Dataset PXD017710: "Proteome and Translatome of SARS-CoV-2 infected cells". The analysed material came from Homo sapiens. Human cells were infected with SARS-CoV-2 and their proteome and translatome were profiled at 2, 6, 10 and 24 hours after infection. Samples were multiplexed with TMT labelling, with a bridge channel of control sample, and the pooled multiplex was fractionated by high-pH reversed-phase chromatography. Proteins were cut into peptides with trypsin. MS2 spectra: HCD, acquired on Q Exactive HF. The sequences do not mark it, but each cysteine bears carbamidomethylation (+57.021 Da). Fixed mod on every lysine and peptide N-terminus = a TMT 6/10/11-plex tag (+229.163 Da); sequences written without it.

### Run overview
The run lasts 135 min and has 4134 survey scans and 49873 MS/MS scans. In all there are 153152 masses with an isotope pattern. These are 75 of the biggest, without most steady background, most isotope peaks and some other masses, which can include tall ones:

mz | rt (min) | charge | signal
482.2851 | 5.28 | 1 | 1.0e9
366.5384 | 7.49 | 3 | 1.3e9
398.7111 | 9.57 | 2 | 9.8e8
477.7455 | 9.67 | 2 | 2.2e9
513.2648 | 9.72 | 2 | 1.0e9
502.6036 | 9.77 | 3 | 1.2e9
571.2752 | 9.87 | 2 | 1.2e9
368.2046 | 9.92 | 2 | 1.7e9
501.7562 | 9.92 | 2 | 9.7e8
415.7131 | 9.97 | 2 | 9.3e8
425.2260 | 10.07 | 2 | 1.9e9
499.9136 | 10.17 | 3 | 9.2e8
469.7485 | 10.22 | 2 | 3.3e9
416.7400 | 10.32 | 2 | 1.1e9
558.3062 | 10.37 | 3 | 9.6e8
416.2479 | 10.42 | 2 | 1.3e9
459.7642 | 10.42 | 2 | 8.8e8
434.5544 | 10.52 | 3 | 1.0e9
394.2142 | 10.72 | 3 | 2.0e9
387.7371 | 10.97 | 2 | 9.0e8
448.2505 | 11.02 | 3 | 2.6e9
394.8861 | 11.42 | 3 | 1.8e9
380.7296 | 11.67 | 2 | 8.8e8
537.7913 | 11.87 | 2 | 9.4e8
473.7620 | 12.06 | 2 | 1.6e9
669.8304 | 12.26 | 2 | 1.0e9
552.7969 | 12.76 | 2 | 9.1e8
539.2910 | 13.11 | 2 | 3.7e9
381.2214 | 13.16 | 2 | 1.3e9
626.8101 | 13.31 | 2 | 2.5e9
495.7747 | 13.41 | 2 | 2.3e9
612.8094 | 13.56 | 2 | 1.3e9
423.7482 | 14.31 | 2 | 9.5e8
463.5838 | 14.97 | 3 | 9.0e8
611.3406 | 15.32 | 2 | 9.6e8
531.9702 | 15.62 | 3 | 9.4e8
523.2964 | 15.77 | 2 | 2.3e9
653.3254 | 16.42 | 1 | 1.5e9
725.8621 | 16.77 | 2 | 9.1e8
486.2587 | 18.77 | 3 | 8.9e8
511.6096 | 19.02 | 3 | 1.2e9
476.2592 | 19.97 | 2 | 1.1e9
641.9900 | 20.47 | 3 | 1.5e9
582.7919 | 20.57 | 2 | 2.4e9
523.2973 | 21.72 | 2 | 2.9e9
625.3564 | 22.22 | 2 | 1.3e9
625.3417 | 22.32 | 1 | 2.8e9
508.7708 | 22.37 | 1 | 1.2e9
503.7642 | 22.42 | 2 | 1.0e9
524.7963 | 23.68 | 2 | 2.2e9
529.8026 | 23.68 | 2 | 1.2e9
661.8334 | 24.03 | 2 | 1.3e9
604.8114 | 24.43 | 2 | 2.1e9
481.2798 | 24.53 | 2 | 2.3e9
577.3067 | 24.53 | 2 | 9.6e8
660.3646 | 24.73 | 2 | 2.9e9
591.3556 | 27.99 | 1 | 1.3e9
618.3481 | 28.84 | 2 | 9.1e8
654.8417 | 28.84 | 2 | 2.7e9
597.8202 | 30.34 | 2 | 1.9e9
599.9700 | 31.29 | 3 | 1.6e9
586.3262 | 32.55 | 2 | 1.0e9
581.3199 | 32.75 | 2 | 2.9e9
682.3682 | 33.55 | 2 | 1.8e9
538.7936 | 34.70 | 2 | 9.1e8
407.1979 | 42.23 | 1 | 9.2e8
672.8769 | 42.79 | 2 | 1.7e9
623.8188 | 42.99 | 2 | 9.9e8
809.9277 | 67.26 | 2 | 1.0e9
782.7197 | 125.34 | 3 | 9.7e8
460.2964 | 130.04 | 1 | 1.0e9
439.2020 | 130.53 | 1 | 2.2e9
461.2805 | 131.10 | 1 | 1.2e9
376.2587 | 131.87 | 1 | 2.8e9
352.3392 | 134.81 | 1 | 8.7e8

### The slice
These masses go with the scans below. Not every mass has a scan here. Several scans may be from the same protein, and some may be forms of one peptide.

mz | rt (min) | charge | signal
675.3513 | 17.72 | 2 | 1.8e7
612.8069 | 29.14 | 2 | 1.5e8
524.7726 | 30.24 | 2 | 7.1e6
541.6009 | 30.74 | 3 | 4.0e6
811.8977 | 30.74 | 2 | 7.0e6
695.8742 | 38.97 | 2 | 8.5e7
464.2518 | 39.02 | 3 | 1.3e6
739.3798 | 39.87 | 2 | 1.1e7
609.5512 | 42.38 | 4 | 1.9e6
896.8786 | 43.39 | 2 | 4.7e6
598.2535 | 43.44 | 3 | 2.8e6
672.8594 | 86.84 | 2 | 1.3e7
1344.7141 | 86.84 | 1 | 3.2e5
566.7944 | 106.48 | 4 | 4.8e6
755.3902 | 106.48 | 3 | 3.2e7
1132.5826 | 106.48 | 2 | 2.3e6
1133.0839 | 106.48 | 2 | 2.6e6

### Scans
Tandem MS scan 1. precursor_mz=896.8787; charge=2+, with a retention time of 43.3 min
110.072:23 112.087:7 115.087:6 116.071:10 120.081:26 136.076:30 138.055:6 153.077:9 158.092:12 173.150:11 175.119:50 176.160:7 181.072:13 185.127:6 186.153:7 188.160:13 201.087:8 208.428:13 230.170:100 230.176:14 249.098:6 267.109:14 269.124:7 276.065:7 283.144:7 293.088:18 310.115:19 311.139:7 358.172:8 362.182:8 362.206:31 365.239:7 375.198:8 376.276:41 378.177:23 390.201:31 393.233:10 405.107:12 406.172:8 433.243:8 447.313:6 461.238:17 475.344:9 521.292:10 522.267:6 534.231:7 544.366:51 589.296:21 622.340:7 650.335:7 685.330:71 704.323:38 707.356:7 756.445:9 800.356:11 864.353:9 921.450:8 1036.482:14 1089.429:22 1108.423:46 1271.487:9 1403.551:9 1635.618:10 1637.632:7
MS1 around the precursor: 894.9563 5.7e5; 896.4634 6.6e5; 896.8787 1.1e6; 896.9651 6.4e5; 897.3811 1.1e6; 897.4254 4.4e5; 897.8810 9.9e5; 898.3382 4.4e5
Assignments:
ion	m/z
y1 +R	175.119
y3 +AE	375.198
y4 +F	522.267
y5 +Y	685.330
y6 +D	800.356
y8 +CE	1089.429
y11 +AQD	1403.551
b1 +C	390.201
b2 +A	461.238
b3 +Q	589.296
b4 +D	704.323
b5 +C	864.353
b7 +ED	1108.423
b8 +Y	1271.487
y1-NH3	158.092
y3-NH3	358.172
a1	362.206
a2	433.243
internal AE	201.087
internal DC	276.065
internal YF-CO	283.144
internal YF	311.139
internal DCE	405.107
immonium R-NH3	112.087
immonium F	120.081
immonium Y	136.076
whole tag	230.170
Putative peptide: CAQDCEDYFAER (0.99)
Protein: Annexin A13 (ANXA13, P27216)

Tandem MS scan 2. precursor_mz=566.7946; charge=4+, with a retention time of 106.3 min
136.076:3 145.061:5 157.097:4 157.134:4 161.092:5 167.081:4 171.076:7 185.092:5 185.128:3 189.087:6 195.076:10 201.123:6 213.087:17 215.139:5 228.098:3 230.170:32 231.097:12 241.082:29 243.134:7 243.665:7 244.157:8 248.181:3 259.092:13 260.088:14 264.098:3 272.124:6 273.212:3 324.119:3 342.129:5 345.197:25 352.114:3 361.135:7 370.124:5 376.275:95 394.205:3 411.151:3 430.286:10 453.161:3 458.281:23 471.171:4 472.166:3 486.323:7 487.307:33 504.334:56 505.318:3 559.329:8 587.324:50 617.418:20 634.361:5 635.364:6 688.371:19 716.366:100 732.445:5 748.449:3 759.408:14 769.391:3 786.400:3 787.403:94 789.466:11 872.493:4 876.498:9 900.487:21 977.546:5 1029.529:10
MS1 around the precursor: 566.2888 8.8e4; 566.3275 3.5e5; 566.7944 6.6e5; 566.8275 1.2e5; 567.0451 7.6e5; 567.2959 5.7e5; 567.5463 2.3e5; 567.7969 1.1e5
Assignments:
ion	m/z
y1 +K	376.275
y2 +Q	504.334
y3 +L	617.418
y4 +D	732.445
y5 +G	789.466
y6 +S	876.498
y7 +T	977.546
b1 +D	345.197
b2 +I	458.281
b3 +E	587.324
b4 +E	716.366
b5 +A	787.403
b6 +I	900.487
b7 +E	1029.529
y2-H2O	486.323
y2-NH3	487.307
y2-NH3^2+	244.157
b5-H2O	769.391
a2	430.286
a3	559.329
a4	688.371
a5	759.408
a6	872.493
internal SG	145.061
internal AI-CO	157.134
internal TS-CO	161.092
internal TS-H2O	171.076
internal AI	185.128
internal TS	189.087
internal ET-H2O	213.087
internal IE-CO	215.139
internal ET	231.097
internal EE-H2O	241.082
internal IE	243.134
internal EE	259.092
internal SGD	260.088
internal TSGD	361.135
whole tag	230.170
Putative peptide: DIEEAIEEETSGDLQK (0.99)
Protein: Annexin A13 (ANXA13, P27216)

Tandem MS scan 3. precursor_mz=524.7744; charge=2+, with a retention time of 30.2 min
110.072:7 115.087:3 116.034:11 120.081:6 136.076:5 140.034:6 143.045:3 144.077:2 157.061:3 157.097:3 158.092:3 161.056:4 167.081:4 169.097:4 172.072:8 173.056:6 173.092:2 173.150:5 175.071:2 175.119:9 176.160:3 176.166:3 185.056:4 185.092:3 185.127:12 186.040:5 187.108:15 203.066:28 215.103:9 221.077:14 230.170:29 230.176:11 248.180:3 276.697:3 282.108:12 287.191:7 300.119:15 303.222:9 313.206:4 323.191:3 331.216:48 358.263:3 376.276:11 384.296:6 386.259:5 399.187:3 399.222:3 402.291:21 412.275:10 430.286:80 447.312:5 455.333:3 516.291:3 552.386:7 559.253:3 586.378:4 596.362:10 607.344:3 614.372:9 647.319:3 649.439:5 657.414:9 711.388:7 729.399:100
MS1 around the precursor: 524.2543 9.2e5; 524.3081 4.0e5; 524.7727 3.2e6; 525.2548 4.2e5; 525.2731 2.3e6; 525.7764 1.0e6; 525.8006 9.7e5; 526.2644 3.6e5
Assignments:
ion	m/z
y2 +DS	221.077
b1 +T	331.216
b2 +V	430.286
b4 +PS	614.372
b5 +D	729.399
y2-H2O	203.066
b2-H2O	412.275
b4-H2O	596.362
b5-H2O	711.388
a1	303.222
a2	402.291
a4	586.378
internal PS-CO	157.097
internal PS-H2O	167.081
internal PS	185.092
internal DV-CO	187.108
internal DV	215.103
internal PSD-H2O	282.108
internal PSD	300.119
internal VPSD	399.187
whole tag	230.170
Putative peptide: TVPSDVDS (0.90)
Protein: Receptor expression-enhancing protein 4 (REEP4, Q9H6H4)

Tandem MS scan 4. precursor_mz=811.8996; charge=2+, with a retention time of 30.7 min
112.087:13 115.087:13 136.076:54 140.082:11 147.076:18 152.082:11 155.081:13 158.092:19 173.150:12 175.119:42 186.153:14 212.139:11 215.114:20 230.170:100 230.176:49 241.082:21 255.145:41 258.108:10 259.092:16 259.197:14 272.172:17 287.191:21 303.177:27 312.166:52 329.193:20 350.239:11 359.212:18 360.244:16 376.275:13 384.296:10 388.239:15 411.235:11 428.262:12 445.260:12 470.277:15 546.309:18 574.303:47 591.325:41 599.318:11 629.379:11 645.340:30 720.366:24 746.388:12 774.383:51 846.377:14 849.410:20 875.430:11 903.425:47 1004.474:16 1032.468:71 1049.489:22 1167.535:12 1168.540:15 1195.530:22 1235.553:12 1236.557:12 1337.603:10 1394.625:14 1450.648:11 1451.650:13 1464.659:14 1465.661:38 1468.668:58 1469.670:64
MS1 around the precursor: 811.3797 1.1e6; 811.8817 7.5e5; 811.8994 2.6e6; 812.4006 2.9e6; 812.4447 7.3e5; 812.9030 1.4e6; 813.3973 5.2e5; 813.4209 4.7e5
Assignments:
ion	m/z
y1 +R	175.119
y2 +P	272.172
y3 +G	329.193
y4 +V	428.262
y5 +Y	591.325
y6 +E	720.366
y7 +E	849.410
y9 +AE	1049.489
y11 +GE	1235.553
b1 +G	287.191
b2 +T	388.239
b3 +G	445.260
b4 +E	574.303
b5 +A	645.340
b6 +E	774.383
b7 +E	903.425
b8 +E	1032.468
b9 +Y	1195.530
y1-NH3	158.092
y2-NH3	255.145
y3-NH3	312.166
y4-NH3	411.235
a1	259.197
a2	360.244
a4	546.309
a6	746.388
a7	875.430
a8	1004.474
a9	1167.535
internal GP	155.081
internal EE-H2O	241.082
internal GEA	258.108
internal EE	259.092
immonium R-NH3	112.087
immonium Y	136.076
whole tag	230.170
a9 M+1	1168.540
y11 M+1	1236.557
Putative peptide: GTGEAEEEYVGPR (0.99)
Protein: Bystin (BYSL, Q13895)

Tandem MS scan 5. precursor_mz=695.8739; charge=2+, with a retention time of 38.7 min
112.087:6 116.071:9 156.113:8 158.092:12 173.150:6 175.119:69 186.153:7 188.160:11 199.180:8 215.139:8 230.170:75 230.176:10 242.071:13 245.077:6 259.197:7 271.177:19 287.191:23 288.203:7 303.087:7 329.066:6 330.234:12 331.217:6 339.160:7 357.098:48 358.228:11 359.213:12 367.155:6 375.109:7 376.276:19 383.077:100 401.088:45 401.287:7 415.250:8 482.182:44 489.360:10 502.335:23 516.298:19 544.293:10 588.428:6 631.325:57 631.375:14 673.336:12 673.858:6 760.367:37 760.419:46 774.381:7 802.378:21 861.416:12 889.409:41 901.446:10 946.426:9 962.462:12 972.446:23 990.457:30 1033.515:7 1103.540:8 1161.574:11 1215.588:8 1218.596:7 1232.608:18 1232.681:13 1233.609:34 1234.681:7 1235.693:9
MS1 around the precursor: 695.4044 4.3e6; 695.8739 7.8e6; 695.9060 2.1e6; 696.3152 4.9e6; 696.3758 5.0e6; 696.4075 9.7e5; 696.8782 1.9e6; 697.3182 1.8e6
Assignments:
ion	m/z
y1 +R	175.119
y2 +I	288.203
y3 +L	401.287
y4 +T	502.335
y5 +E	631.375
y6 +E	760.419
y9 +GTD	1033.515
b1 +G	287.191
b2 +A	358.228
b3 +G	415.250
b4 +T	516.298
b5 +D	631.325
b6 +E	760.367
b7 +E	889.409
b8 +T	990.457
b9 +L	1103.540
y1-NH3	158.092
y2-NH3	271.177
b8-H2O	972.446
a1	259.197
a2	330.234
a7	861.416
a8	962.462
internal TL	215.139
internal DE	245.077
immonium R-NH3	112.087
whole tag	230.170
Putative peptide: GAGTDEETLIR (0.99)
Protein: Annexin A13 (ANXA13, P27216)
Probably mixed in: EGQEEVLK (2+), giving y1 376.276, y2 489.360, b3 544.293, y3 588.428, b4 673.336, b5 802.378, b6 901.446

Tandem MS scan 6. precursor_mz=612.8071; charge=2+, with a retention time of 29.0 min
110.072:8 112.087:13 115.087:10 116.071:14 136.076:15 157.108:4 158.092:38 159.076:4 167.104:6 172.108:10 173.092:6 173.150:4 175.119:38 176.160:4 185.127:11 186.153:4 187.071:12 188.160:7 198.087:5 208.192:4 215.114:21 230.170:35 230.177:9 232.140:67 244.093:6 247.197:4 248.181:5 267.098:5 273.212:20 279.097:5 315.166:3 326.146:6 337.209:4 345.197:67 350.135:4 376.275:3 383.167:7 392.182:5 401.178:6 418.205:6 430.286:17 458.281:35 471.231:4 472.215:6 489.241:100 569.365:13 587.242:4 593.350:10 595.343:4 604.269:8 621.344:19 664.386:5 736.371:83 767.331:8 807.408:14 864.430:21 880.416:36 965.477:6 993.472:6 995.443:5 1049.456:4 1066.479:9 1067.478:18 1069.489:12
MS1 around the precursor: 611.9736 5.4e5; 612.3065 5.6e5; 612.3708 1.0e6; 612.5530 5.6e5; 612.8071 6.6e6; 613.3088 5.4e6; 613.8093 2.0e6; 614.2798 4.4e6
Assignments:
ion	m/z
y1 +R	175.119
y2 +G	232.140
y4 +GE	418.205
y5 +A	489.241
y6 +D	604.269
y7 +Y	767.331
y8 +L	880.416
b1 +D	345.197
b2 +L	458.281
b3 +Y	621.344
b4 +D	736.371
b5 +A	807.408
b6 +G	864.430
b7 +E	993.472
y1-H2O	157.108
y1-NH3	158.092
y2-NH3	215.114
y4-NH3	401.178
y5-H2O	471.231
y5-NH3	472.215
y6-NH3	587.242
a2	430.286
a3	593.350
a7	965.477
internal DA-CO	159.076
internal DA	187.071
internal DAG	244.093
internal YD	279.097
internal YDA	350.135
internal LYD	392.182
immonium R-NH3	112.087
immonium Y	136.076
whole tag	230.170
Putative peptide: DLYDAGEGR (0.99)
Protein: Annexin A13 (ANXA13, P27216)

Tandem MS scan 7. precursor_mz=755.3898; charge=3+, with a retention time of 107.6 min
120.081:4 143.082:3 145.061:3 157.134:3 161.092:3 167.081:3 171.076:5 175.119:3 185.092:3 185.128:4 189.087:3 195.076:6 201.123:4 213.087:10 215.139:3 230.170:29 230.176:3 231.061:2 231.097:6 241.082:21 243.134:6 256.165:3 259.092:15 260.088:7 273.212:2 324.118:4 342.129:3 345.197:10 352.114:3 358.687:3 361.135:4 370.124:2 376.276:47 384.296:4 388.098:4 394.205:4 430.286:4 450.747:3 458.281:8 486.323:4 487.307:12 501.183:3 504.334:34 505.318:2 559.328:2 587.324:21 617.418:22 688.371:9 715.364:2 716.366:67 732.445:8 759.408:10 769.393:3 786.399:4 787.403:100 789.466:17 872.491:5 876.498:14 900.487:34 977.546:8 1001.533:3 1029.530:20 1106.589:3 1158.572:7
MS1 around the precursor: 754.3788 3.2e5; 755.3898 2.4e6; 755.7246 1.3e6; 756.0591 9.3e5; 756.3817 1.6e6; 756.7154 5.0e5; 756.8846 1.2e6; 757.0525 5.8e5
The same neutral mass as scan 2, at another charge. Recurring here: scan 2's b7, y1, y2, y3, y4, y5, y6 and y7.
Assignments:
ion	m/z
y1 +K	376.276
y2 +Q	504.334
y3 +L	617.418
y4 +D	732.445
y5 +G	789.466
y6 +S	876.498
y7 +T	977.546
y8 +E	1106.589
b1 +D	345.197
b2 +I	458.281
b3 +E	587.324
b4 +E	716.366
b5 +A	787.403
b6 +I	900.487
b7 +E	1029.530
b8 +E	1158.572
y2-H2O	486.323
y2-NH3	487.307
b5-H2O	769.393
a2	430.286
a3	559.328
a4	688.371
a5	759.408
a6	872.491
a7	1001.533
internal SG	145.061
internal AI-CO	157.134
internal TS-CO	161.092
internal TS-H2O	171.076
internal AI	185.128
internal TS	189.087
internal ET-H2O	213.087
internal IE-CO	215.139
internal ET	231.097
internal EE-H2O	241.082
internal IE	243.134
internal EE	259.092
internal SGD	260.088
internal TSGD	361.135
whole tag	230.170
Putative peptide: DIEEAIEEETSGDLQK (0.99)
Protein: Annexin A13 (ANXA13, P27216)

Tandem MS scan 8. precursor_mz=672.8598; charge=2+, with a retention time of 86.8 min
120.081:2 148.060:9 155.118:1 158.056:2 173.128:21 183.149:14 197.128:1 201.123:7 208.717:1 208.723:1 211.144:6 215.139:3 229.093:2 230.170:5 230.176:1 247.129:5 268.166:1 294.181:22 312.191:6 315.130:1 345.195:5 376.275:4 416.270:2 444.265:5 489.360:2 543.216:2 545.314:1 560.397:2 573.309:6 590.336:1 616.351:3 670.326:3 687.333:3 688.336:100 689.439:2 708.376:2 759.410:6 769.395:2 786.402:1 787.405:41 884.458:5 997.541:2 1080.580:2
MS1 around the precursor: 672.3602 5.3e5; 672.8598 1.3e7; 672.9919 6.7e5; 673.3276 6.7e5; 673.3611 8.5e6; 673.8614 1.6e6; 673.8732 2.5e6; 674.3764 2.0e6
Assignments:
ion	m/z
y1 +E	148.060
y2 +V	247.129
b1 +D	345.195
b2 +V	444.265
b3 +E	573.309
b4 +D	688.336
b5 +V	787.405
b6 +P	884.458
b7 +I	997.541
b4-H2O	670.326
b5-H2O	769.395
b8-H2O	1080.580
a2	416.270
a3	545.314
a5	759.410
internal TV-CO	173.128
internal PI-CO	183.149
internal VP	197.128
internal TV	201.123
internal PI	211.144
internal IT	215.139
internal PIT-H2O	294.181
internal PIT	312.191
whole tag	230.170
Putative peptide: DVEDVPITVE (0.99)
Protein: Bystin (BYSL, Q13895)

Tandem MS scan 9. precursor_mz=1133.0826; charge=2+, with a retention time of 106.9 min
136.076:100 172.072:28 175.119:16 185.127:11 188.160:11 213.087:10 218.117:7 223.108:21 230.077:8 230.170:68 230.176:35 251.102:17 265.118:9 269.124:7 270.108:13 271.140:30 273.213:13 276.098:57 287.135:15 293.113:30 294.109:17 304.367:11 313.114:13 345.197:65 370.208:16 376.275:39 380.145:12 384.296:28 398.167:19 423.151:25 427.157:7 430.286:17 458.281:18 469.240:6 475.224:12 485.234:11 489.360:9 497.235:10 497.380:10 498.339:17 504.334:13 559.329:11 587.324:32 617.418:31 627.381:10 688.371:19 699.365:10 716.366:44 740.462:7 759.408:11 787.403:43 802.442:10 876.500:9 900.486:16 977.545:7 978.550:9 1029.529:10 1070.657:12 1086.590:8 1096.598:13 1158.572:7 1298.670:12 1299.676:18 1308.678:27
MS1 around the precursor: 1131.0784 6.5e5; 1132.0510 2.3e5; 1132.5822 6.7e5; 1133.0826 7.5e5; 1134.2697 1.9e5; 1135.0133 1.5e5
Assignments:
ion	m/z
y1 +K	376.275
y2 +Q	504.334
y3 +L	617.418
y6 +SGD	876.500
y7 +T	977.545
b1 +D	345.197
b2 +I	458.281
b3 +E	587.324
b4 +E	716.366
b5 +A	787.403
b6 +I	900.486
b7 +E	1029.529
b8 +E	1158.572
a2	430.286
a3	559.329
a4	688.371
a5	759.408
whole tag	230.170
y7 M+1	978.550
Putative peptide: DIEEAIEEETSGDLQK at M+1 (0.99)
Protein: Annexin A13 (ANXA13, P27216)

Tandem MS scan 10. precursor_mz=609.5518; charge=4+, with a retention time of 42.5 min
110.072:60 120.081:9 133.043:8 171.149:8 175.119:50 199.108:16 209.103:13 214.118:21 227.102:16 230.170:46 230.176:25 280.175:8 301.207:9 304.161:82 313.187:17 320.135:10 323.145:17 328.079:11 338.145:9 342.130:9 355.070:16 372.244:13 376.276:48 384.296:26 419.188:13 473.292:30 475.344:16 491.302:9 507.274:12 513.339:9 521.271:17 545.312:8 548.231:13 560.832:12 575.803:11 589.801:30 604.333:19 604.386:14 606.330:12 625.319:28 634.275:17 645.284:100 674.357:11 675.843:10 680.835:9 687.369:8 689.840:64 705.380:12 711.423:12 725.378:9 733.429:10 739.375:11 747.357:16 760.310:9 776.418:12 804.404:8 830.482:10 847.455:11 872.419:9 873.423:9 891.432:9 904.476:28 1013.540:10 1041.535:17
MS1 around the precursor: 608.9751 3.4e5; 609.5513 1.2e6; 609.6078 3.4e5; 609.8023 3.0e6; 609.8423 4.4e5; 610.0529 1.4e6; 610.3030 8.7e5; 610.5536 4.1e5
Assignments:
ion	m/z
y1 +R	175.119
y2 +E	304.161
y3 +D	419.188
y4 +E	548.231
y5 +P	645.284
y5^2+	323.145
y6 +D	760.310
b1 +A	301.207
b2 +A	372.244
b3 +T	473.292
b4 +M	604.333
b5 +T	705.380
b6 +A	776.418
b7 +A	847.455
b8 +G	904.476
b9 +H	1041.535
b9^2+	521.271
b10^2+ +H	589.801
b11^2+ +A	625.319
b12^2+ +E	689.840
b13^2+ +V	739.375
b5-H2O	687.369
b12-H2O^2+	680.835
a9	1013.540
internal PE-CO	199.108
internal HA	209.103
internal PE	227.102
internal HAE-H2O	320.135
internal HAE	338.145
internal DPE	342.130
immonium H	110.072
whole tag	230.170
Putative peptide: AATMTAAGHHAEVVVDPEDER (0.99)
Protein: Bystin (BYSL, Q13895)

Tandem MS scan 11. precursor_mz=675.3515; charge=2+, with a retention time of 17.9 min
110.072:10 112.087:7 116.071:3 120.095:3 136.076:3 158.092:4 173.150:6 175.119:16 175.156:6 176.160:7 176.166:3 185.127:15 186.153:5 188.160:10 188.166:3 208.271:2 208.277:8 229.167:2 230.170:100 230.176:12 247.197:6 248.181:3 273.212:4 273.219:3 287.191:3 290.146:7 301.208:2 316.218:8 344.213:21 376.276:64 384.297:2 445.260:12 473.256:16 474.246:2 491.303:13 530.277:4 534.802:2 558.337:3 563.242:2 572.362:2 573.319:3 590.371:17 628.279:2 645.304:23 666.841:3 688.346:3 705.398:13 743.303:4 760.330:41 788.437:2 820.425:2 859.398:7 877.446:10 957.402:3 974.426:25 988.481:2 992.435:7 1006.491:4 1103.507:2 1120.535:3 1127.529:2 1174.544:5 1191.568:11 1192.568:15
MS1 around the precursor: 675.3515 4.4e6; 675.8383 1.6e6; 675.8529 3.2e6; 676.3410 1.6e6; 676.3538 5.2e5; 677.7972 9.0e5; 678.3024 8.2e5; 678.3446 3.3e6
Assignments:
ion	m/z
y1 +K	376.276
y2 +D	491.303
y3 +V	590.371
y4 +D	705.398
y5 +D	820.425
y6 +G	877.446
y7 +E	1006.491
b1 +N	344.213
b2 +E	473.256
b3 +G	530.277
b4 +D	645.304
b5 +D	760.330
b6 +V	859.398
b7 +D	974.426
y3-H2O	572.362
y7-H2O	988.481
b4-NH3	628.279
b5-NH3	743.303
b7-NH3	957.402
a1	316.218
a2	445.260
p-NH3^2+	666.841
whole tag	230.170
Putative peptide: NEGDDVDK (0.99)
Protein: Annexin A13 (ANXA13, P27216)

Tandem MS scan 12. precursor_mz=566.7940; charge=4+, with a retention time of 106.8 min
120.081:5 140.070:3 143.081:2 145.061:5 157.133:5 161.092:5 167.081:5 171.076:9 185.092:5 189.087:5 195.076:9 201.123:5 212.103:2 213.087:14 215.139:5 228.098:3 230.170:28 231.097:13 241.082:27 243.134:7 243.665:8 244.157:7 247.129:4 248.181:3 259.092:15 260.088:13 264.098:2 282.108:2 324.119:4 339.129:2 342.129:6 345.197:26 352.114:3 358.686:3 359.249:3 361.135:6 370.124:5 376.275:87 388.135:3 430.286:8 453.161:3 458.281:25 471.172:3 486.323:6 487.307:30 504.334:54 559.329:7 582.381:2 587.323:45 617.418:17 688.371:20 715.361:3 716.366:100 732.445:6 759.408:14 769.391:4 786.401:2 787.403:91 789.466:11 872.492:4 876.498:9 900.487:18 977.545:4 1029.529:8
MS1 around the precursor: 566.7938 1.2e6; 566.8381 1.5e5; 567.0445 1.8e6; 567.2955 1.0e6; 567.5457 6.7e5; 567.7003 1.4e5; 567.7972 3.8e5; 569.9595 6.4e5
Same neutral mass as scan 7, in a different charge state. Shared peaks include that scan's b7, y1, y2, y3, y4, y5, y6 and y7.
Assignments:
ion	m/z
y1 +K	376.275
y2 +Q	504.334
y3 +L	617.418
y4 +D	732.445
y5 +G	789.466
y6 +S	876.498
y7 +T	977.545
b1 +D	345.197
b2 +I	458.281
b3 +E	587.323
b4 +E	716.366
b5 +A	787.403
b6 +I	900.487
b7 +E	1029.529
y1-NH3	359.249
y2-H2O	486.323
y2-NH3	487.307
y2-NH3^2+	244.157
b5-H2O	769.391
a2	430.286
a3	559.329
a4	688.371
a5	759.408
a6	872.492
internal SG	145.061
internal TS-CO	161.092
internal TS-H2O	171.076
internal TS	189.087
internal ET-H2O	213.087
internal IE-CO	215.139
internal ET	231.097
internal EE-H2O	241.082
internal IE	243.134
internal EE	259.092
internal SGD	260.088
internal TSGD	361.135
internal EEE-H2O	370.124
internal EEE	388.135
whole tag	230.170
Putative peptide: DIEEAIEEETSGDLQK (0.99)
Protein: Annexin A13 (ANXA13, P27216)

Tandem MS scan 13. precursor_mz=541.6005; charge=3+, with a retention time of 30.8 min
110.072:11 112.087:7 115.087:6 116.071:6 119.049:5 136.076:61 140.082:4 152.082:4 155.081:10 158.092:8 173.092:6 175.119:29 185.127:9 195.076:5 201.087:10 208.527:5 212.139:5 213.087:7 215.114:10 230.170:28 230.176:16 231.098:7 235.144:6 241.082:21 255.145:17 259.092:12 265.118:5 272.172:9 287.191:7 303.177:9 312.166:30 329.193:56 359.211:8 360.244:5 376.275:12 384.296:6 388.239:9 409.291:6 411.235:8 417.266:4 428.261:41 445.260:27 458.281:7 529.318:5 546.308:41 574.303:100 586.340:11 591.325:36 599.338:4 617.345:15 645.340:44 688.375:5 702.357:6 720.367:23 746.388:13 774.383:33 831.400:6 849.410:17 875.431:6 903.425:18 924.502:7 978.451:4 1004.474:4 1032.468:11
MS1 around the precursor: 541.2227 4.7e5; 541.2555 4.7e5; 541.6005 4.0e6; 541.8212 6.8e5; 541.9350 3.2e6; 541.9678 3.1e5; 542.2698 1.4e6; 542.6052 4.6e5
Same neutral mass as scan 4, at another charge and at about the same time. The peaks in common include that scan's b8, y1, y2, y3, y4, y5, y6 and y7.
Assignments:
ion	m/z
y1 +R	175.119
y2 +P	272.172
y3 +G	329.193
y4 +V	428.261
y5 +Y	591.325
y6 +E	720.367
y7 +E	849.410
y8 +E	978.451
b1 +G	287.191
b2 +T	388.239
b3 +G	445.260
b4 +E	574.303
b5 +A	645.340
b6 +E	774.383
b7 +E	903.425
b8 +E	1032.468
y1-NH3	158.092
y2-NH3	255.145
y3-NH3	312.166
y4-NH3	411.235
y6-H2O	702.357
y7-H2O	831.400
a2	360.244
a3	417.266
a4	546.308
a5	617.345
a6	746.388
a7	875.431
a8	1004.474
internal GP	155.081
internal EA-CO	173.092
internal EA	201.087
internal EE-CO	231.098
internal EE-H2O	241.082
internal EE	259.092
immonium R-NH3	112.087
immonium Y	136.076
whole tag	230.170
Putative peptide: GTGEAEEEYVGPR (0.99)
Protein: Bystin (BYSL, Q13895)

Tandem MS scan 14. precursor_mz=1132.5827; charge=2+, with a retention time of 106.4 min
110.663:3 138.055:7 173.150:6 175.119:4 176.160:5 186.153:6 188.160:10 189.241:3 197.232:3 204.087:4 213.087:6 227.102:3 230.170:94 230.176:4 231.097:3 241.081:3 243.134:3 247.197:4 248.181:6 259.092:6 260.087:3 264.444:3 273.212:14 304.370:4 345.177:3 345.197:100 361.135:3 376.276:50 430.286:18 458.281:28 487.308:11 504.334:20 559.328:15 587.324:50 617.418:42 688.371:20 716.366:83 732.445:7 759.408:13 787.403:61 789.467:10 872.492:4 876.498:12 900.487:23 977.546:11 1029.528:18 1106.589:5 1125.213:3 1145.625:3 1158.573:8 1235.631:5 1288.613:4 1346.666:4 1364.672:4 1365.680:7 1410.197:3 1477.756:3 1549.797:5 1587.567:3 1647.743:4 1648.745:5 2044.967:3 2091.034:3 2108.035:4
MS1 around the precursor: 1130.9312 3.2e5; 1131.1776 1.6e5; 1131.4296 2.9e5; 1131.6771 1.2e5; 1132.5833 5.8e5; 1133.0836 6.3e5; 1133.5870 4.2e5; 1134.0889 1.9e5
The same neutral mass as scan 2, in a different charge state and at about the same time. Shared peaks include that scan's b7, y1, y2, y3, y4, y5, y6 and y7.
Assignments:
ion	m/z
y1 +K	376.276
y2 +Q	504.334
y3 +L	617.418
y4 +D	732.445
y5 +G	789.467
y6 +S	876.498
y7 +T	977.546
y8 +E	1106.589
y9 +E	1235.631
y10 +E	1364.672
y11 +I	1477.756
b1 +D	345.197
b2 +I	458.281
b3 +E	587.324
b4 +E	716.366
b5 +A	787.403
b6 +I	900.487
b7 +E	1029.528
b8 +E	1158.573
b13	1647.743
y2-NH3	487.308
y10-H2O	1346.666
a2	430.286
a3	559.328
a4	688.371
a5	759.408
a6	872.492
internal ET-H2O	213.087
internal ET	231.097
internal EE-H2O	241.081
internal IE	243.134
internal EE	259.092
internal SGD	260.087
internal TSGD	361.135
whole tag	230.170
b13 M+1	1648.745
Putative peptide: DIEEAIEEETSGDLQK (0.99)
Protein: Annexin A13 (ANXA13, P27216)

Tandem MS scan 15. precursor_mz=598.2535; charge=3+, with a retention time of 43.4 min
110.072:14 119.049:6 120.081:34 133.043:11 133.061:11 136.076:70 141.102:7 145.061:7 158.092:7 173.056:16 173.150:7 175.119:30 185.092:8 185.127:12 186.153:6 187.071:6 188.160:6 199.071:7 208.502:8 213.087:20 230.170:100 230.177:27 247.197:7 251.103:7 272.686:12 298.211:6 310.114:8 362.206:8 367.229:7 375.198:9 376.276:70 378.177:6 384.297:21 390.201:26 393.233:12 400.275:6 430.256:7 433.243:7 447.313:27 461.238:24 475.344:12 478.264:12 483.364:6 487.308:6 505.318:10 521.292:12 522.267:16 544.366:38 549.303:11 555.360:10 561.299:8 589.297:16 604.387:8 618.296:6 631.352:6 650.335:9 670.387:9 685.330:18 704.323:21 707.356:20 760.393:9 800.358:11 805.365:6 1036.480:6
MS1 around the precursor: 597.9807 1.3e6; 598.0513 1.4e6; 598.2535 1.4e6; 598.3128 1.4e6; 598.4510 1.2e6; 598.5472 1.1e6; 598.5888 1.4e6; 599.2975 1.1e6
Same neutral mass as scan 1, at another charge and at about the same time. Recurring here: that scan's b2, b3, b4, y1, y3, y4, y5 and y6.
Assignments:
ion	m/z
y1 +R	175.119
y3 +AE	375.198
y4 +F	522.267
y5 +Y	685.330
y6 +D	800.358
b1 +C	390.201
b2 +A	461.238
b3 +Q	589.297
b4 +D	704.323
y1-NH3	158.092
a1	362.206
a2	433.243
a3	561.299
immonium F	120.081
immonium C(cam)	133.043
immonium Y	136.076
whole tag	230.170
Putative peptide: CAQDCEDYFAER (0.99)
Protein: Annexin A13 (ANXA13, P27216)

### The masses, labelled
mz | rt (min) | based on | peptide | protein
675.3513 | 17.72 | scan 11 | NEGDDVDK | ANXA13
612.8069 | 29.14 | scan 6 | DLYDAGEGR | ANXA13
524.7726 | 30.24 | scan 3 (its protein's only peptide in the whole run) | TVPSDVDS | REEP4 (rests on one peptide)
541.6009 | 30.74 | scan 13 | GTGEAEEEYVGPR | BYSL
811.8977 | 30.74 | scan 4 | GTGEAEEEYVGPR | BYSL
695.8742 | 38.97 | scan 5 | GAGTDEETLIR | ANXA13
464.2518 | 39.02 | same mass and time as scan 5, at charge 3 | GAGTDEETLIR | ANXA13
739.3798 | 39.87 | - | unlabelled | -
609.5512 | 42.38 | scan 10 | AATMTAAGHHAEVVVDPEDER | BYSL
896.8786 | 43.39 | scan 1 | CAQDCEDYFAER | ANXA13
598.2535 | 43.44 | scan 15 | CAQDCEDYFAER | ANXA13
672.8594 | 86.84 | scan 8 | DVEDVPITVE | BYSL
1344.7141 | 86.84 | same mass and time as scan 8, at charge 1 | DVEDVPITVE | BYSL
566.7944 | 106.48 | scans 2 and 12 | DIEEAIEEETSGDLQK | ANXA13
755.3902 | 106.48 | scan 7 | DIEEAIEEETSGDLQK | ANXA13
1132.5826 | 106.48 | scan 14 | DIEEAIEEETSGDLQK | ANXA13
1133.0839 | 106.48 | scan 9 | DIEEAIEEETSGDLQK at M+1 | ANXA13

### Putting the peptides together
- Scans 1, 2, 5, 6, 7, 9, 11, 12, 14 and 15: 5 peptides of Annexin A13 (ANXA13, P27216). These scans cover residues 161-168, 177-185, 219-234, 242-253 and 260-270 of its 316 residues.
- Scans 4, 8, 10 and 13: 3 peptides of Bystin (BYSL, Q13895). These scans cover residues 41-53, 111-131 and 428-437 of its 437 residues.